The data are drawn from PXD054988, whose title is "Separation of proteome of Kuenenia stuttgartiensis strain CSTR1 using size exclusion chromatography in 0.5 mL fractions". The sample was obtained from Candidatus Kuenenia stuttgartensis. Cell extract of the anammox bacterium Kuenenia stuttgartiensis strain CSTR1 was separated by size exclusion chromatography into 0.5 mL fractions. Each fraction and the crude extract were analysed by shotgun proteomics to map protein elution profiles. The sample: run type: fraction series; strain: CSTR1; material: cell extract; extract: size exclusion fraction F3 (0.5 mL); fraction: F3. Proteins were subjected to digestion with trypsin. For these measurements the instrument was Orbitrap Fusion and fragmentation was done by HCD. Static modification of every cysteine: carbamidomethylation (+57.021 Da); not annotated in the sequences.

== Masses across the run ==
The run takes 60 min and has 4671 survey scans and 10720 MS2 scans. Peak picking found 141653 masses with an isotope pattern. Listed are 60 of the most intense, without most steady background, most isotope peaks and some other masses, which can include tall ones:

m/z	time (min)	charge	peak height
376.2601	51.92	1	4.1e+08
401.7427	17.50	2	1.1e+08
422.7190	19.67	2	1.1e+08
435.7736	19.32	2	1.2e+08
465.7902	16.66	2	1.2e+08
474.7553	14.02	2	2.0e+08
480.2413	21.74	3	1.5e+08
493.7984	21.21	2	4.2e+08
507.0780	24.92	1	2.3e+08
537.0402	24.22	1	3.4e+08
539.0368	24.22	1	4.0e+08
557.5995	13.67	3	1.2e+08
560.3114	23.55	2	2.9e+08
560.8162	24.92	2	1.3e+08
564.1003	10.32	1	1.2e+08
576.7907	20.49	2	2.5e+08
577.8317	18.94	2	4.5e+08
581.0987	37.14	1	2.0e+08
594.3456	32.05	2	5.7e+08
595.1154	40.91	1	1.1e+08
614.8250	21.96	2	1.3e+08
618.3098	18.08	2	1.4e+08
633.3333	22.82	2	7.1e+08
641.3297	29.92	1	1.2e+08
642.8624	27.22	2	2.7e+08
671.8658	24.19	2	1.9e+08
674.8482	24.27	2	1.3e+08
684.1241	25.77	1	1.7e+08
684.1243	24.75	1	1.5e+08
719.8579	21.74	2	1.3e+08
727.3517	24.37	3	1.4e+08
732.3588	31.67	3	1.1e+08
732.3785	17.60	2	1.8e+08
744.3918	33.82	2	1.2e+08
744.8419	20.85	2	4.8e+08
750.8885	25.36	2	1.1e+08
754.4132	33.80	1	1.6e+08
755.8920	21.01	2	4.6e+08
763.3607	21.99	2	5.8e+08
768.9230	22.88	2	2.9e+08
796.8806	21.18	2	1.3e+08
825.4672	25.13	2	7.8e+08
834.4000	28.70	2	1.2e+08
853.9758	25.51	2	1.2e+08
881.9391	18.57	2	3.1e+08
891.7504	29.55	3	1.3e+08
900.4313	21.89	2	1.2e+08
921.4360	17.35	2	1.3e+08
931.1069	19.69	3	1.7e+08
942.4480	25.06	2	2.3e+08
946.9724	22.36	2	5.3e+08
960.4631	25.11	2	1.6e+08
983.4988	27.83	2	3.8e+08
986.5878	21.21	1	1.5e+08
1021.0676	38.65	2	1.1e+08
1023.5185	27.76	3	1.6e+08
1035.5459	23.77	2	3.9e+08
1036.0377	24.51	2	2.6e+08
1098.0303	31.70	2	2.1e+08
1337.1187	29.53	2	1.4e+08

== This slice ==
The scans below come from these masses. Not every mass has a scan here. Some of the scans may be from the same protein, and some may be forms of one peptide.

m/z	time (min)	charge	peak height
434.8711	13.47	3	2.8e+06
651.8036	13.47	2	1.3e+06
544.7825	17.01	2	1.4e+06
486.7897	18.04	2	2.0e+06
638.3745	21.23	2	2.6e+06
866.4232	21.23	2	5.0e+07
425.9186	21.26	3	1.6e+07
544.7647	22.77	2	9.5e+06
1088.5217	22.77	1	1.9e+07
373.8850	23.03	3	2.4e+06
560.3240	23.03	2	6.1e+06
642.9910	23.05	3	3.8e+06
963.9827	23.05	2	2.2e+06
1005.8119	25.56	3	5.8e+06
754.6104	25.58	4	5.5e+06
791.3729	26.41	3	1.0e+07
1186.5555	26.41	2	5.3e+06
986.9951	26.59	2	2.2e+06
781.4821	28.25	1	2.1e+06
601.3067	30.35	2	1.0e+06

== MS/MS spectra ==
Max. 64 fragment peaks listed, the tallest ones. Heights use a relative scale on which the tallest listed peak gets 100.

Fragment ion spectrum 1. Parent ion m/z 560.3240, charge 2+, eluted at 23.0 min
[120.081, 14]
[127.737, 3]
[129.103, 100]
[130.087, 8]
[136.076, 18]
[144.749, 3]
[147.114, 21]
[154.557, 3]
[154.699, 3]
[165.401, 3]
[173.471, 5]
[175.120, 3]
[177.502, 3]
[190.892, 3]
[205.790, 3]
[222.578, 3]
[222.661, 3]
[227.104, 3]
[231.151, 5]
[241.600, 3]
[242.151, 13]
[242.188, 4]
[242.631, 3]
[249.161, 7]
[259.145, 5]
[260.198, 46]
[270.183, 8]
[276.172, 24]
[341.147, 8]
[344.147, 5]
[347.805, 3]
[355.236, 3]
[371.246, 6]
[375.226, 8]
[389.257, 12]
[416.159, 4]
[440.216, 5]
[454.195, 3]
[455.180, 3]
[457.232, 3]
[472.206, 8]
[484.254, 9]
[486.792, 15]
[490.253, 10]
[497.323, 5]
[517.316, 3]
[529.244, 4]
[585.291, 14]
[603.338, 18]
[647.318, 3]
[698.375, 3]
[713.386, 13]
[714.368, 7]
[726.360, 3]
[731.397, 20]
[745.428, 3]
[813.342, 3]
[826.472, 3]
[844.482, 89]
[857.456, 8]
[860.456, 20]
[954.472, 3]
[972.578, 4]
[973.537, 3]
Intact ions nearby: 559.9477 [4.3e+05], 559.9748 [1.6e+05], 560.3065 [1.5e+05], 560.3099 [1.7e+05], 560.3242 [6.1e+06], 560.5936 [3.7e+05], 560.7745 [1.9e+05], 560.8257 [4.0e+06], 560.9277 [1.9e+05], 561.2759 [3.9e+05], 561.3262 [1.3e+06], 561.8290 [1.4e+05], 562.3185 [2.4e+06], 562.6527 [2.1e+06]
Labelled peaks: 120.081 (imm(F)), 129.103 (y1-H2O), 130.087 (y1-NH3), 147.114 (y1), 242.151 (int. LQ), 242.188 (y2-H2O), 259.145 (b2-NH3), 260.198 (y2), 276.172 (b2), 344.147 (int. IDD), 355.236 (int. LQI), 371.246 (b3-H2O), 375.226 (y3), 389.257 (b3), 457.232 (int. IDDI), 472.206 (int. QIDD), 486.792 (y8++), 490.253 (y4), 517.316 (b4), 603.338 (y5), 713.386 (y6-H2O), 714.368 (y6-NH3), 731.397 (y6), 745.428 (b6), 826.472 (y7-H2O), 844.482 (y7), 860.456 (b7), 972.578 (y8), 973.537 (b8)
Best match: FKLQIDDIK
Assignment confidence: 99%
Source protein: Exonuclease SbcC (KsCSTR_07100, Q1PZM2, Kuenenia stuttgartiensis)

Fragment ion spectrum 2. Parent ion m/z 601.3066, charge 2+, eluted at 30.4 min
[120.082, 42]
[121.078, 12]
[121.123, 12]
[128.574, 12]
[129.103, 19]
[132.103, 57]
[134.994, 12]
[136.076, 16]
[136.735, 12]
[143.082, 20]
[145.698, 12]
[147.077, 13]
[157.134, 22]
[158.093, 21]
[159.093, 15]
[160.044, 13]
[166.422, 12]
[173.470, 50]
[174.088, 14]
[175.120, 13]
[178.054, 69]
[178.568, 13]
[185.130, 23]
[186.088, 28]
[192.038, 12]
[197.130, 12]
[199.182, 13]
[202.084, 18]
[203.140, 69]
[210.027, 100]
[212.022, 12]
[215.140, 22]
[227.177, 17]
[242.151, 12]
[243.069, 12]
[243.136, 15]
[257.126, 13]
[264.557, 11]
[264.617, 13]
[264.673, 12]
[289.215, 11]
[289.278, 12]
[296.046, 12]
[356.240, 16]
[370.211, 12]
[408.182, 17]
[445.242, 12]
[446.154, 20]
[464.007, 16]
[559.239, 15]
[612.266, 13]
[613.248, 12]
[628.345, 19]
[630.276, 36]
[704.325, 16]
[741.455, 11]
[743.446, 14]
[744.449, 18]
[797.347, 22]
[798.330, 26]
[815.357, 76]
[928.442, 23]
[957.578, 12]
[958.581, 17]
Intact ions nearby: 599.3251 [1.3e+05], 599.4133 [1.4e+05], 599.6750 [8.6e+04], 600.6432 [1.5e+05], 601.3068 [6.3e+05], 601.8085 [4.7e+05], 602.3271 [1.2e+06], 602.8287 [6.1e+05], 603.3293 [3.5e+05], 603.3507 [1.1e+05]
Labelled peaks: 132.103 (y1), 174.088 (a2), 185.130 (y2-H2O), 202.084 (b2), 203.140 (y2), 242.151 (int. LAG), 257.126 (int. AGQ), 370.211 (int. LAGQ), 446.154 (b4), 559.239 (b5), 612.266 (b6-H2O), 613.248 (b6-NH3), 630.276 (b6), 797.347 (b8-H2O), 798.330 (b8-NH3), 815.357 (b8), 928.442 (b9)
Best match: NSEDLAGQIAAL
Assignment confidence: 99%
Source protein: Exonuclease SbcC (KsCSTR_07100, Q1PZM2, Kuenenia stuttgartiensis)

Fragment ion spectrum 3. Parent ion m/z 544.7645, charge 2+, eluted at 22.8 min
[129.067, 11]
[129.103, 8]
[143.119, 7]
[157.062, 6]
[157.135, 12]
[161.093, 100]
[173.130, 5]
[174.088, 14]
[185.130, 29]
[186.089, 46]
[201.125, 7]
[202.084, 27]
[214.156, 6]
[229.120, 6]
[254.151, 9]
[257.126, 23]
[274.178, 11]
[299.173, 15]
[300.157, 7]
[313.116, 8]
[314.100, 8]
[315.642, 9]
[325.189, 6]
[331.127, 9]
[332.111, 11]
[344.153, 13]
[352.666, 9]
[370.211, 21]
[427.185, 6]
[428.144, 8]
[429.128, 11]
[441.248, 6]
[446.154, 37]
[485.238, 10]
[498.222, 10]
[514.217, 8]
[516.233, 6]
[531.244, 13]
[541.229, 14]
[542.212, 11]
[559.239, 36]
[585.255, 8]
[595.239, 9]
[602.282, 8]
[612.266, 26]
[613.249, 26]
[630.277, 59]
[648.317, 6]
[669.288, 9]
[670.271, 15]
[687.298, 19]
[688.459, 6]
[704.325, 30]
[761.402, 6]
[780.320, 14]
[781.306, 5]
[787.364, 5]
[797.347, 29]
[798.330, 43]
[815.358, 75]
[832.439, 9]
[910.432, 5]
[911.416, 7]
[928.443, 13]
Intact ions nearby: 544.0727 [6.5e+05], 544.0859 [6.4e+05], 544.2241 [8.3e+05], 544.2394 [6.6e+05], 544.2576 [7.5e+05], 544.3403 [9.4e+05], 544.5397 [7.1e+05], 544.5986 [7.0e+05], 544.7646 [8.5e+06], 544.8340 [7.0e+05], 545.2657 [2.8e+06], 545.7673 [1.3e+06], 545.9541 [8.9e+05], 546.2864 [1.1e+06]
Compared with scan 2, this peptide measures about 113.08 Da lighter. Recurring here: scan 2's b2, b4, b5, b6, b8 and b9.
Labelled peaks: 129.067 (int. AG), 157.135 (int. LA-CO), 161.093 (y2), 174.088 (a2), 185.130 (int. LA), 186.089 (int. GQ), 201.125 (int. DL-CO), 202.084 (b2), 229.120 (int. DL), 257.126 (int. AGQ), 274.178 (y3), 299.173 (int. GQI), 300.157 (int. DLA), 313.116 (b3-H2O), 314.100 (b3-NH3), 331.127 (b3), 332.111 (int. SED), 370.211 (int. LAGQ), 428.144 (b4-H2O), 429.128 (b4-NH3), 446.154 (b4), 531.244 (a5), 541.229 (b5-H2O), 542.212 (b5-NH3), 559.239 (b5), 602.282 (a6), 612.266 (b6-H2O), 613.249 (b6-NH3), 630.277 (b6), 669.288 (b7-H2O), 670.271 (b7-NH3), 687.298 (b7), 787.364 (a8), 797.347 (b8-H2O), 798.330 (b8-NH3), 815.358 (b8), 910.432 (b9-H2O), 911.416 (b9-NH3), 928.443 (b9)
Best match: NSEDLAGQIAA
Assignment confidence: 99%
Source protein: Exonuclease SbcC (KsCSTR_07100, Q1PZM2, Kuenenia stuttgartiensis)

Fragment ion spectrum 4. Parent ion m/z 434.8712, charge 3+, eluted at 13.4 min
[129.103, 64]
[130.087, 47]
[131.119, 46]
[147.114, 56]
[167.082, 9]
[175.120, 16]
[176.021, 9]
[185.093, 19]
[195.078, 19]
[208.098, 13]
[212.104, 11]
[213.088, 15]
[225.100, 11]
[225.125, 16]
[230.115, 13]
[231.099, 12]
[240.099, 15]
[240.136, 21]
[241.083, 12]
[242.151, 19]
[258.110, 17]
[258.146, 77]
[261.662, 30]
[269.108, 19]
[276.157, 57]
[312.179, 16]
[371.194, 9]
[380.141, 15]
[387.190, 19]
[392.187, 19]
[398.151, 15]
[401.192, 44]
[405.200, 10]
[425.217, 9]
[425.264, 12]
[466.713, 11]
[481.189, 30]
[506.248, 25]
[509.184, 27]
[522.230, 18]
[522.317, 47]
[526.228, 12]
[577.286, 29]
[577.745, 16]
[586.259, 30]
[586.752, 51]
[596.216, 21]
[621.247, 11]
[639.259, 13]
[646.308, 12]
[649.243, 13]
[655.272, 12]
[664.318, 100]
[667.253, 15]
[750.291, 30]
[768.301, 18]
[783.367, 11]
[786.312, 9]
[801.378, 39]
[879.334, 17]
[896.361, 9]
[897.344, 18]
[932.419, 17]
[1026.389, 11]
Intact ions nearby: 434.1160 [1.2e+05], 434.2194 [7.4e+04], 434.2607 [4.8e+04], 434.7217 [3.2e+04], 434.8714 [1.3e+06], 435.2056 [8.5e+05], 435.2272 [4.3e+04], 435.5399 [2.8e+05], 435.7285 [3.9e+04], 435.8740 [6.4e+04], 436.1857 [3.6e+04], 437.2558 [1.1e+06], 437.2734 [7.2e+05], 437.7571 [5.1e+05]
Labelled peaks: 129.103 (y1-H2O), 130.087 (y1-NH3), 147.114 (y1), 213.088 (int. TE-H2O), 225.100 (int. HS), 225.125 (b2-NH3), 230.115 (int. QE-CO), 231.099 (int. TE), 240.099 (int. QE-H2O), 242.151 (b2), 258.110 (int. QE), 258.146 (y2-H2O), 269.108 (int. MH), 276.157 (y2), 371.194 (b3), 380.141 (int. EMH-H2O), 387.190 (y3-H2O), 392.187 (y7-H2O++), 398.151 (int. EMH), 401.192 (y7++), 405.200 (y3), 466.713 (y8++), 506.248 (y4), 522.230 (y9-H2O++), 577.286 (y5), 586.259 (y10-H2O++), 586.752 (y10-NH3++), 646.308 (y6-H2O), 664.318 (y6), 783.367 (y7-H2O), 801.378 (y7), 932.419 (y8)
Best match: LQEMHSATEEK
Assignment confidence: 99%
Source protein: Exonuclease SbcC (KsCSTR_07100, Q1PZM2, Kuenenia stuttgartiensis)

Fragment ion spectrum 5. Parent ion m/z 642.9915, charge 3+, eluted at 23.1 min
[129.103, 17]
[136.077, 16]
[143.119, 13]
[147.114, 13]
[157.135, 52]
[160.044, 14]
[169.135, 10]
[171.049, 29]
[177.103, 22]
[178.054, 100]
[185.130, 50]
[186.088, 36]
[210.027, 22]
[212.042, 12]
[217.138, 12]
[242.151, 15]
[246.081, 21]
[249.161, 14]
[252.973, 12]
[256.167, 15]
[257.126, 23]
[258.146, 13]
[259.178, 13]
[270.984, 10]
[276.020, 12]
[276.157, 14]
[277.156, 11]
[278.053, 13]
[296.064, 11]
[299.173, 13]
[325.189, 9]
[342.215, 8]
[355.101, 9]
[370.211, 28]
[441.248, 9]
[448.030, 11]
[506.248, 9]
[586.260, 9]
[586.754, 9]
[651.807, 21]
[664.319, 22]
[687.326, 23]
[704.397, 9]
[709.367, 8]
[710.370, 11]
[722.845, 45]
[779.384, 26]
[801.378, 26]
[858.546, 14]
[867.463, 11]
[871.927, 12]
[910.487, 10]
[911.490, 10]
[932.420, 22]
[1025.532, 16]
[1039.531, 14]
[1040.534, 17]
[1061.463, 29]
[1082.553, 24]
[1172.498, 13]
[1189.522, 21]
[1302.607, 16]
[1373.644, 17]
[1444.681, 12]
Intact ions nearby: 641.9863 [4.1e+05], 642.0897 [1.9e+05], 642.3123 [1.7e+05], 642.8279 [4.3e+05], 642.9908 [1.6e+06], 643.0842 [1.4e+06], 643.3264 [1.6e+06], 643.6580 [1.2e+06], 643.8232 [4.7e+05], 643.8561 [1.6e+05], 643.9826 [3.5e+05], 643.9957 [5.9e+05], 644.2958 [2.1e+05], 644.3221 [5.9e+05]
Relative to scan 4, this peptide measures about 624.36 Da heavier. Recurring here: scan 4's y1, y2, y4, y6, y7 and y8.
Labelled peaks: 129.103 (y1-H2O), 147.114 (y1), 157.135 (a2), 185.130 (b2), 186.088 (int. GQ), 242.151 (b3), 256.167 (int. IAA), 257.126 (int. AGQ), 258.146 (y2-H2O), 276.157 (y2), 299.173 (int. GQI), 342.215 (a4), 370.211 (b4), 506.248 (y4), 586.260 (y10-H2O++), 586.754 (y10-NH3++), 651.807 (y11++), 664.319 (y6), 687.326 (y12++), 722.845 (y13++), 779.384 (y14++), 801.378 (y7), 871.927 (y16++), 932.420 (y8), 1061.463 (y9), 1172.498 (y10-NH3), 1189.522 (y10), 1302.607 (y11), 1373.644 (y12), 1444.681 (y13)
Best match: LAGQIAALQEMHSATEEK
Assignment confidence: 99%
Source protein: Exonuclease SbcC (KsCSTR_07100, Q1PZM2, Kuenenia stuttgartiensis)

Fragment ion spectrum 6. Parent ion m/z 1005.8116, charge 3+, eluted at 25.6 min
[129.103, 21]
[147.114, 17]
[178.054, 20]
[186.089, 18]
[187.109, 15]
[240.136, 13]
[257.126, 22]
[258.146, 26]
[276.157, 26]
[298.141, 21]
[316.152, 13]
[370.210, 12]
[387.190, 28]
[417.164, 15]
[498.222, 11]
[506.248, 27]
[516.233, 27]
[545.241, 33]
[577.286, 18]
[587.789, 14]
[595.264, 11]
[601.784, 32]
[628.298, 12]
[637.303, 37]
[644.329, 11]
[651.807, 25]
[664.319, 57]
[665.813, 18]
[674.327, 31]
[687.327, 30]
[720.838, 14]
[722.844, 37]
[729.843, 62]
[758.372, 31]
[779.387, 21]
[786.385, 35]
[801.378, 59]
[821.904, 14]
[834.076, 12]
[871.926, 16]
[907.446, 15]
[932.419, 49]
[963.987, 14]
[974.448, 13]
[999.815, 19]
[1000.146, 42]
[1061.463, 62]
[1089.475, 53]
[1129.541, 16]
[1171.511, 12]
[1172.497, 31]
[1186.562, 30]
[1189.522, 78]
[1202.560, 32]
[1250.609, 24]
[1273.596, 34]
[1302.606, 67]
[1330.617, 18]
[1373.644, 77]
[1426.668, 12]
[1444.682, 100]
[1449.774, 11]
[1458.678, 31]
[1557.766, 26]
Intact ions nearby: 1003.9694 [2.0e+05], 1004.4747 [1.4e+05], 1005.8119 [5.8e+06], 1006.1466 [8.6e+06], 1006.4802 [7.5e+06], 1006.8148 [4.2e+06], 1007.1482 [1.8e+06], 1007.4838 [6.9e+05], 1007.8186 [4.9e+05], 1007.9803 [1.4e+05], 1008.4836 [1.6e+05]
Relative to scan 5, this peptide measures about 1088.46 Da heavier. Recurring here: scan 5's y11, y11++, y12, y12++, y13, y13++, y14++ and y16++. Shifted by that mass: scan 5's b2 to 1273.596 (b12 here), b3 to 1330.617 (b13 here), b4 to 1458.678 (b14 here).
Labelled peaks: 129.103 (y1-H2O), 147.114 (y1), 186.089 (int. GQ), 187.109 (b2), 257.126 (int. AGQ), 258.146 (y2-H2O), 276.157 (y2), 298.141 (b3-H2O), 316.152 (b3), 370.210 (int. LAGQ), 387.190 (b4), 417.164 (int. SEAE), 498.222 (b5-H2O), 506.248 (y4), 516.233 (b5), 545.241 (b10++), 577.286 (y5), 595.264 (y10++), 601.784 (b11++), 628.298 (b12-H2O++), 637.303 (b12++), 644.329 (b6), 651.807 (y11++), 664.319 (y6), 665.813 (b13++), 687.327 (y12++), 720.838 (b14-H2O++), 722.844 (y13++), 729.843 (b14++), 758.372 (b7), 779.387 (y14++), 786.385 (b15++), 801.378 (y7), 821.904 (b16++), 871.926 (y16++), 907.446 (y17++), 932.419 (y8), 963.987 (y18++), 974.448 (b9), 999.815 (p-H2O+++), 1000.146 (p-NH3+++), 1061.463 (y9), 1089.475 (b10), 1129.541 (y21++), 1171.511 (y10-H2O), 1172.497 (y10-NH3), 1186.562 (y22++), 1189.522 (y10), 1202.560 (b11), 1250.609 (y23++), 1273.596 (b12), 1302.606 (y11), 1330.617 (b13), 1373.644 (y12), 1426.668 (y13-H2O), 1444.682 (y13), 1458.678 (b14), 1557.766 (y14)
Best match: VSEAEKNSEDLAGQIAALQEMHSATEEK
Assignment confidence: 99%
Source protein: Exonuclease SbcC (KsCSTR_07100, Q1PZM2, Kuenenia stuttgartiensis)

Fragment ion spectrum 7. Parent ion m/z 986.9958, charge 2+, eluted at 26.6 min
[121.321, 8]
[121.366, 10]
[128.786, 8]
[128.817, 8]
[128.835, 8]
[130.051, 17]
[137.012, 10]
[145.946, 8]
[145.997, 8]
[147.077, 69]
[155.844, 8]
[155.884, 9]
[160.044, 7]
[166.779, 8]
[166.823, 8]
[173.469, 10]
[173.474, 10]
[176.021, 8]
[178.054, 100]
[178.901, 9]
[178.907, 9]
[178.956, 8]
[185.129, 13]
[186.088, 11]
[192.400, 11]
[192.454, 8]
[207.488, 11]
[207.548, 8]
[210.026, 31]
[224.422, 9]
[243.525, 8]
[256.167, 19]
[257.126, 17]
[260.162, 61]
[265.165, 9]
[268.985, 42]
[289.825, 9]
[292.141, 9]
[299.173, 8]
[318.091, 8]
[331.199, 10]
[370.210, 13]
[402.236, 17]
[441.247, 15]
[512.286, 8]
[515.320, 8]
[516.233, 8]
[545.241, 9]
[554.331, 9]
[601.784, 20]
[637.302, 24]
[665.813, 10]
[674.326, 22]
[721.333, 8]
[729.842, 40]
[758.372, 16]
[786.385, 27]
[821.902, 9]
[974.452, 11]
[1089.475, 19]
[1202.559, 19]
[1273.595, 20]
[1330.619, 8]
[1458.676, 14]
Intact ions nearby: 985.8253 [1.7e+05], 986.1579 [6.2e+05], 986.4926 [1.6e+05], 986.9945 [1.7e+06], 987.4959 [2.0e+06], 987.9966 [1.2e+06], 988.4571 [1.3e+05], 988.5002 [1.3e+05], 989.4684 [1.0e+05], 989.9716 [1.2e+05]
Compared with scan 6, the neutral mass is about 1042.44 Da lighter. Shared peaks include scan 6's b12, b12++, b13, b13++, b14, b14++, b15++ and b16++. Shifted by that mass: scan 6's y12 to 331.199 (y3 here), y13 to 402.236 (y4 here), y14 to 515.320 (y5 here).
Labelled peaks: 130.051 (y1-NH3), 147.077 (y1), 185.129 (int. LA), 186.088 (int. GQ), 256.167 (int. IAA), 257.126 (int. AGQ), 260.162 (y2), 299.173 (int. GQI), 331.199 (y3), 370.210 (int. LAGQ), 402.236 (y4), 515.320 (y5), 516.233 (b5), 545.241 (b10++), 601.784 (b11++), 637.302 (b12++), 665.813 (b13++), 721.333 (b14-NH3++), 729.842 (b14++), 758.372 (b7), 786.385 (b15++), 821.902 (b16++), 974.452 (b9), 1089.475 (b10), 1202.559 (b11), 1273.595 (b12), 1330.619 (b13), 1458.676 (b14)
Best match: VSEAEKNSEDLAGQIAALQ
Assignment confidence: 99%
Source protein: Exonuclease SbcC (KsCSTR_07100, Q1PZM2, Kuenenia stuttgartiensis)

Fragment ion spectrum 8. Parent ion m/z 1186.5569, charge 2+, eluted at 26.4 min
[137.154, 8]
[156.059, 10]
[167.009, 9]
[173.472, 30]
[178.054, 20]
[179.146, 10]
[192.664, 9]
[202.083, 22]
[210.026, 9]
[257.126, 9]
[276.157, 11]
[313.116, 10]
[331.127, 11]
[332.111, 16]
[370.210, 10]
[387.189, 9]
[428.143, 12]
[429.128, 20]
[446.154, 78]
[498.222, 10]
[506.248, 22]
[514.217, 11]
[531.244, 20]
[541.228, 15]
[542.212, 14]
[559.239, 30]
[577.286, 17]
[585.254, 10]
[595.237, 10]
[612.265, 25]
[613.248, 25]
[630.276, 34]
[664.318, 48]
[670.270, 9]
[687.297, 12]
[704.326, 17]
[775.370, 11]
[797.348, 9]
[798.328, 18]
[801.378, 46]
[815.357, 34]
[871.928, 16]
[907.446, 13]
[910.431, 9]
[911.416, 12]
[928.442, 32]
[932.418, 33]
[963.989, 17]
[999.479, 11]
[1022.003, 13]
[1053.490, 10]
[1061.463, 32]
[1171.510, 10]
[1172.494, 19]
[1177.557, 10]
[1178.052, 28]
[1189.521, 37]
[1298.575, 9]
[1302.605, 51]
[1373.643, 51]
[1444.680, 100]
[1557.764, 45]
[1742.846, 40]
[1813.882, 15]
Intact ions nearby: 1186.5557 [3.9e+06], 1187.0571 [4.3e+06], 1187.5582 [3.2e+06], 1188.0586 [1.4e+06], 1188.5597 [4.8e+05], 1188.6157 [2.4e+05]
Relative to scan 5, this peptide measures about 445.15 Da heavier. Shared peaks include that scan's y7, y8, y9, y10, y11, y12, y13 and y16++. Shifted by that mass: scan 5's b2 to 630.276 (b6 here), b3 to 687.297 (b7 here), b4 to 815.357 (b8 here).
Labelled peaks: 202.083 (b2), 257.126 (int. AGQ), 276.157 (y2), 313.116 (b3-H2O), 331.127 (b3), 332.111 (int. SED), 370.210 (int. LAGQ), 387.189 (y3-H2O), 428.143 (b4-H2O), 429.128 (b4-NH3), 446.154 (b4), 506.248 (y4), 531.244 (a5), 541.228 (b5-H2O), 542.212 (b5-NH3), 559.239 (b5), 577.286 (y5), 612.265 (b6-H2O), 613.248 (b6-NH3), 630.276 (b6), 664.318 (y6), 670.270 (b7-NH3), 687.297 (b7), 797.348 (b8-H2O), 798.328 (b8-NH3), 801.378 (y7), 815.357 (b8), 871.928 (y16++), 907.446 (y17++), 910.431 (b9-H2O), 911.416 (b9-NH3), 928.442 (b9), 932.418 (y8), 963.989 (y18++), 999.479 (b10), 1053.490 (b11-NH3), 1061.463 (y9), 1171.510 (y10-H2O), 1172.494 (y10-NH3), 1177.557 (p-H2O++), 1178.052 (p-NH3++), 1189.521 (y10), 1302.605 (y11), 1373.643 (y12), 1444.680 (y13), 1557.764 (y14), 1742.846 (y16), 1813.882 (y17)
Best match: NSEDLAGQIAALQEMHSATEEK
Assignment confidence: 99%
Source protein: Exonuclease SbcC (KsCSTR_07100, Q1PZM2, Kuenenia stuttgartiensis)

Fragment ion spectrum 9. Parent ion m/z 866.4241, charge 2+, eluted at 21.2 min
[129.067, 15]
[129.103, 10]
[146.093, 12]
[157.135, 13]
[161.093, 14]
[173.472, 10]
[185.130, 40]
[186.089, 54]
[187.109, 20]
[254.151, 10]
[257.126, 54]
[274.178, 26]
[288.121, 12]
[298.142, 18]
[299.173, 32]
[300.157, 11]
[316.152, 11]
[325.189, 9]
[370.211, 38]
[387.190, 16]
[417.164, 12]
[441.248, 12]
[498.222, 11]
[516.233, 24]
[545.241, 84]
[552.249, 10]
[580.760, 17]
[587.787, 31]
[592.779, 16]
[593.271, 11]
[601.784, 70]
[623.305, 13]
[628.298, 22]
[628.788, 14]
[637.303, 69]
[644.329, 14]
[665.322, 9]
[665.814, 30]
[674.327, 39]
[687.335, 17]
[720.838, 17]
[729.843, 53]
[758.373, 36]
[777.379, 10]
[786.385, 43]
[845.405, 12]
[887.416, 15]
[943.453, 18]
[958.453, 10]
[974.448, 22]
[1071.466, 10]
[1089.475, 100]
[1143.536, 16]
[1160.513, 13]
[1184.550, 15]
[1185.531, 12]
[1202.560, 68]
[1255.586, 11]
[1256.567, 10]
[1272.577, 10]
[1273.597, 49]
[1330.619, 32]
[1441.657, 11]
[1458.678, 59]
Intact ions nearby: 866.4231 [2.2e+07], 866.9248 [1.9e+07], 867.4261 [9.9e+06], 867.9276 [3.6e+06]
Compared with scan 7, the neutral mass is about 241.14 Da lighter. Shared peaks include scan 7's b11++, b12, b12++, b13, b13++, b14, b14++ and b15++. Shifted by that mass: scan 7's y4 to 161.093 (y2 here), y5 to 274.178 (y3 here).
Labelled peaks: 129.067 (int. AG), 157.135 (int. LA-CO), 161.093 (y2), 185.130 (int. LA), 186.089 (int. GQ), 187.109 (b2), 257.126 (int. AGQ), 274.178 (y3), 288.121 (int. SEA), 298.142 (b3-H2O), 299.173 (int. GQI), 300.157 (int. DLA), 316.152 (b3), 370.211 (int. LAGQ), 387.190 (b4), 417.164 (int. SEAE), 498.222 (b5-H2O), 516.233 (b5), 545.241 (b10++), 592.779 (b11-H2O++), 593.271 (b11-NH3++), 601.784 (b11++), 628.298 (b12-H2O++), 628.788 (b12-NH3++), 637.303 (b12++), 644.329 (b6), 665.814 (b13++), 720.838 (b14-H2O++), 729.843 (b14++), 758.373 (b7), 777.379 (b15-H2O++), 786.385 (b15++), 845.405 (b8), 974.448 (b9), 1071.466 (b10-H2O), 1089.475 (b10), 1184.550 (b11-H2O), 1185.531 (b11-NH3), 1202.560 (b11), 1255.586 (b12-H2O), 1256.567 (b12-NH3), 1273.597 (b12), 1330.619 (b13), 1441.657 (b14-NH3), 1458.678 (b14)
Best match: VSEAEKNSEDLAGQIAA
Assignment confidence: 99%
Source protein: Exonuclease SbcC (KsCSTR_07100, Q1PZM2, Kuenenia stuttgartiensis)

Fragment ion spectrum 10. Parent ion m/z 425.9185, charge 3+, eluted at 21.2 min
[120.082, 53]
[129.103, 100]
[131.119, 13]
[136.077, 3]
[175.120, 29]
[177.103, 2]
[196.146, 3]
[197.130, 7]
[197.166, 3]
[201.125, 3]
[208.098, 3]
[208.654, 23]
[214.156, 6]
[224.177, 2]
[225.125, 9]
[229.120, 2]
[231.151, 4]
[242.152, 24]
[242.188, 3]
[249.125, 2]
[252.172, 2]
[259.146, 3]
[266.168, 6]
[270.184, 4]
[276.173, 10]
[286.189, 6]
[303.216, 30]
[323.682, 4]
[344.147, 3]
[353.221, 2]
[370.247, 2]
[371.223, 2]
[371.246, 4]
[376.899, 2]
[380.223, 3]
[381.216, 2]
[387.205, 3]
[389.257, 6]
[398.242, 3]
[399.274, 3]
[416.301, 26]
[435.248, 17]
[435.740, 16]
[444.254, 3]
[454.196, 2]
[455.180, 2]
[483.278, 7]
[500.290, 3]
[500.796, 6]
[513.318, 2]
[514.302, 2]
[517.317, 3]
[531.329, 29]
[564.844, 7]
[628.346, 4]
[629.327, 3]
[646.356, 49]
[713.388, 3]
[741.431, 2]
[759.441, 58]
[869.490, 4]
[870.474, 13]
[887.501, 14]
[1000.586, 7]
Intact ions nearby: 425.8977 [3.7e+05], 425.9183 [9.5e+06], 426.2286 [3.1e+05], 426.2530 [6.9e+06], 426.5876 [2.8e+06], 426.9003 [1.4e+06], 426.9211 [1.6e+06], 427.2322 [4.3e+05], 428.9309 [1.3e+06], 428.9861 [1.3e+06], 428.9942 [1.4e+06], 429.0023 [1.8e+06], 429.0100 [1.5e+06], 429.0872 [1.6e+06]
Against scan 1, this peptide measures about 156.10 Da heavier. Shared peaks include that scan's b2, b3 and b4. Moved by the same mass: that scan's y1 to 303.216 (y2 here), y2 to 416.301 (y3 here), y3 to 531.329 (y4 here), y4 to 646.356 (y5 here), y5 to 759.441 (y6 here).
Labelled peaks: 120.082 (imm(F)), 175.120 (y1), 201.125 (int. ID-CO), 208.654 (y3++), 214.156 (int. LQ-CO), 229.120 (int. ID), 242.152 (int. LQ), 242.188 (int. KL), 259.146 (b2-NH3), 266.168 (y4++), 276.173 (b2), 286.189 (y2-NH3), 303.216 (y2), 323.682 (y5++), 344.147 (int. IDD), 370.247 (int. KLQ), 371.223 (y6-H2O++), 371.246 (b3-H2O), 376.899 (y9+++), 380.223 (y6++), 389.257 (b3), 399.274 (y3-NH3), 416.301 (y3), 435.248 (y7-H2O++), 435.740 (y7-NH3++), 444.254 (y7++), 500.290 (b4-NH3), 500.796 (y8++), 513.318 (y4-H2O), 514.302 (y4-NH3), 517.317 (b4), 531.329 (y4), 564.844 (y9++), 628.346 (y5-H2O), 629.327 (y5-NH3), 646.356 (y5), 741.431 (y6-H2O), 759.441 (y6), 869.490 (y7-H2O), 870.474 (y7-NH3), 887.501 (y7), 1000.586 (y8)
Best match: FKLQIDDIKR
Assignment confidence: 99%
Source protein: Exonuclease SbcC (KsCSTR_07100, Q1PZM2, Kuenenia stuttgartiensis)

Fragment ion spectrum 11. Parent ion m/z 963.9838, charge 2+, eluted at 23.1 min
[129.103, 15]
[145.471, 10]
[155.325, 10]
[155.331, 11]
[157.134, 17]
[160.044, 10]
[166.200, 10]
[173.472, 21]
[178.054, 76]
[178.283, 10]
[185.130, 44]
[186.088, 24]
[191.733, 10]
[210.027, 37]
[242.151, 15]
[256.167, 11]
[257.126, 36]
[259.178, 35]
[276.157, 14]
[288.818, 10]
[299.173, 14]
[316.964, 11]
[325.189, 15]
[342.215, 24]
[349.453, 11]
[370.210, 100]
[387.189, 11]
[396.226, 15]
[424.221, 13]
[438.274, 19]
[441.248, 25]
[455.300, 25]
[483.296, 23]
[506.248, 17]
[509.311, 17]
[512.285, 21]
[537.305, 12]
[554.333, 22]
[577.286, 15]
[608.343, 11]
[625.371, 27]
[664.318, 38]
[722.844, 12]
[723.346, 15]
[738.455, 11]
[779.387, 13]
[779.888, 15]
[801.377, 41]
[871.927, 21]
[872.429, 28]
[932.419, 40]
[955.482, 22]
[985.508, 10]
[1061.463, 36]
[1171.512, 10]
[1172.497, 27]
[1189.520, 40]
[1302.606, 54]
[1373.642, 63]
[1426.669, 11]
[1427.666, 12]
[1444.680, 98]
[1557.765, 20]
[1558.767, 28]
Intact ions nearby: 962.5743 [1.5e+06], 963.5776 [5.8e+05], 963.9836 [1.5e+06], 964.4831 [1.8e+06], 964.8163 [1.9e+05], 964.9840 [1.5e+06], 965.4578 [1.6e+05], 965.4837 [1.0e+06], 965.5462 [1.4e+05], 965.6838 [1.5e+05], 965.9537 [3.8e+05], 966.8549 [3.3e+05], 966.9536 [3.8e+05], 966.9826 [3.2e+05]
The same neutral mass as scan 5, at another charge and at about the same time. The peaks in common include scan 5's y9, y10, y11, y12, y13, y13++, y14++ and y16++.
Labelled peaks: 129.103 (y1-H2O), 157.134 (a2), 185.130 (b2), 186.088 (int. GQ), 242.151 (b3), 256.167 (int. IAA), 257.126 (int. AGQ), 276.157 (y2), 299.173 (int. GQI), 342.215 (a4), 370.210 (b4), 387.189 (y3-H2O), 455.300 (a5), 483.296 (b5), 506.248 (y4), 537.305 (b6-NH3), 554.333 (b6), 577.286 (y5), 608.343 (b7-NH3), 625.371 (b7), 664.318 (y6), 722.844 (y13++), 723.346 (y13++ iso1), 738.455 (b8), 779.387 (y14++), 779.888 (y14++ iso1), 801.377 (y7), 871.927 (y16++), 872.429 (y16++ iso1), 932.419 (y8), 955.482 (p-NH3++), 1061.463 (y9), 1171.512 (y10-H2O), 1172.497 (y10-NH3), 1189.520 (y10), 1302.606 (y11), 1373.642 (y12), 1426.669 (y13-H2O), 1427.666 (y13-NH3), 1444.680 (y13), 1557.765 (y14), 1558.767 (y14 iso1)
Best match: LAGQIAALQEMHSATEEK
Assignment confidence: 99%
Source protein: Exonuclease SbcC (KsCSTR_07100, Q1PZM2, Kuenenia stuttgartiensis)

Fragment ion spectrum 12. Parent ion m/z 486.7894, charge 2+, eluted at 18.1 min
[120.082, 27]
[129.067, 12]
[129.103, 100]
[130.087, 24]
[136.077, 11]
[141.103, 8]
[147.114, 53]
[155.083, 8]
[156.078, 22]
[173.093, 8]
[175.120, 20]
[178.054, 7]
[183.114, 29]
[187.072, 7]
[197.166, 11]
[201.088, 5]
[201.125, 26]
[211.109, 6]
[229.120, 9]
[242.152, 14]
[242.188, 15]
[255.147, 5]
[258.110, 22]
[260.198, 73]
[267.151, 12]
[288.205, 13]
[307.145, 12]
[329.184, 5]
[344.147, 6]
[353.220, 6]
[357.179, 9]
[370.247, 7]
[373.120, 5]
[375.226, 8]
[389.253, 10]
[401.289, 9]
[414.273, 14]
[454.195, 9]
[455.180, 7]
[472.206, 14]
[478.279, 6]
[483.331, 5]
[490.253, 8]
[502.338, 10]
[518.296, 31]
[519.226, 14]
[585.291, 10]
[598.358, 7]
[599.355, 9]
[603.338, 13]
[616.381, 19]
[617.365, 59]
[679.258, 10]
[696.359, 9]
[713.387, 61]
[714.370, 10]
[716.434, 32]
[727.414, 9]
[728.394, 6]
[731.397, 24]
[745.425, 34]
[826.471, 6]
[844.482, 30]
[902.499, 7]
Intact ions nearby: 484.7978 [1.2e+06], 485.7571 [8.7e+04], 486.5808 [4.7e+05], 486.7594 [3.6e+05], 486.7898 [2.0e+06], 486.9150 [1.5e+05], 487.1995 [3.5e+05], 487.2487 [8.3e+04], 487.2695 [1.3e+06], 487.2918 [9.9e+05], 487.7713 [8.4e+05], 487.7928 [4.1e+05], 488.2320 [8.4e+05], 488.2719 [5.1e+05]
Compared with scan 1, this peptide measures about 147.07 Da lighter. Shared peaks include that scan's y1, y2, y3, y4, y5, y6 and y7. Shifted by that mass: that scan's b3 to 242.188 (b2 here), b4 to 370.247 (b3 here), b6 to 598.358 (b5 here), b7 to 713.387 (b6 here), b8 to 826.471 (b7 here).
Labelled peaks: 129.103 (y1-H2O), 130.087 (y1-NH3), 147.114 (y1), 242.188 (b2), 260.198 (y2), 344.147 (int. IDD), 353.220 (b3-NH3), 357.179 (int. QID), 370.247 (b3), 375.226 (y3), 472.206 (int. QIDD), 478.279 (p-NH3++), 483.331 (b4), 490.253 (y4), 598.358 (b5), 603.338 (y5), 696.359 (b6-NH3), 713.387 (b6), 714.370 (y6-NH3), 731.397 (y6), 826.471 (b7), 844.482 (y7)
Best match: KLQIDDIK
Assignment confidence: 99%
Source protein: Exonuclease SbcC (KsCSTR_07100, Q1PZM2, Kuenenia stuttgartiensis)

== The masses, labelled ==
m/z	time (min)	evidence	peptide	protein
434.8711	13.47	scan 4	LQEMHSATEEK	Exonuclease SbcC (Q1PZM2)
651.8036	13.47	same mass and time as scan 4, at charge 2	LQEMHSATEEK	Exonuclease SbcC (Q1PZM2)
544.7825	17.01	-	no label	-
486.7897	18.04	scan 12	KLQIDDIK	Exonuclease SbcC (Q1PZM2)
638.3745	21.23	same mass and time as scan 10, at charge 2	FKLQIDDIKR	Exonuclease SbcC (Q1PZM2)
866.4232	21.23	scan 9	VSEAEKNSEDLAGQIAA	Exonuclease SbcC (Q1PZM2)
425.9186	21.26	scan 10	FKLQIDDIKR	Exonuclease SbcC (Q1PZM2)
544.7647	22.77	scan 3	NSEDLAGQIAA	Exonuclease SbcC (Q1PZM2)
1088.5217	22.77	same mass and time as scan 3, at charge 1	NSEDLAGQIAA	Exonuclease SbcC (Q1PZM2)
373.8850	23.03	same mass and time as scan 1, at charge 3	FKLQIDDIK	Exonuclease SbcC (Q1PZM2)
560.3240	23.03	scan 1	FKLQIDDIK	Exonuclease SbcC (Q1PZM2)
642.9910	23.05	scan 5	LAGQIAALQEMHSATEEK	Exonuclease SbcC (Q1PZM2)
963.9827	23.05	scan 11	LAGQIAALQEMHSATEEK	Exonuclease SbcC (Q1PZM2)
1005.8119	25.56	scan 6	VSEAEKNSEDLAGQIAALQEMHSATEEK	Exonuclease SbcC (Q1PZM2)
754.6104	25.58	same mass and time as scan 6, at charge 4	VSEAEKNSEDLAGQIAALQEMHSATEEK	Exonuclease SbcC (Q1PZM2)
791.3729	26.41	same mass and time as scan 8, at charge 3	NSEDLAGQIAALQEMHSATEEK	Exonuclease SbcC (Q1PZM2)
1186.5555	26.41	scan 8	NSEDLAGQIAALQEMHSATEEK	Exonuclease SbcC (Q1PZM2)
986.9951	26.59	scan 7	VSEAEKNSEDLAGQIAALQ	Exonuclease SbcC (Q1PZM2)
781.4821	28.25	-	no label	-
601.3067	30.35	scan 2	NSEDLAGQIAAL	Exonuclease SbcC (Q1PZM2)

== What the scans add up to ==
- Scans 1, 2, 3, 4, 5, 6, 7, 8, 9, 10, 11 and 12: 11 peptides of Exonuclease SbcC (KsCSTR_07100, Q1PZM2, Kuenenia stuttgartiensis). These scans cover residues 127-164 of its 269 residues.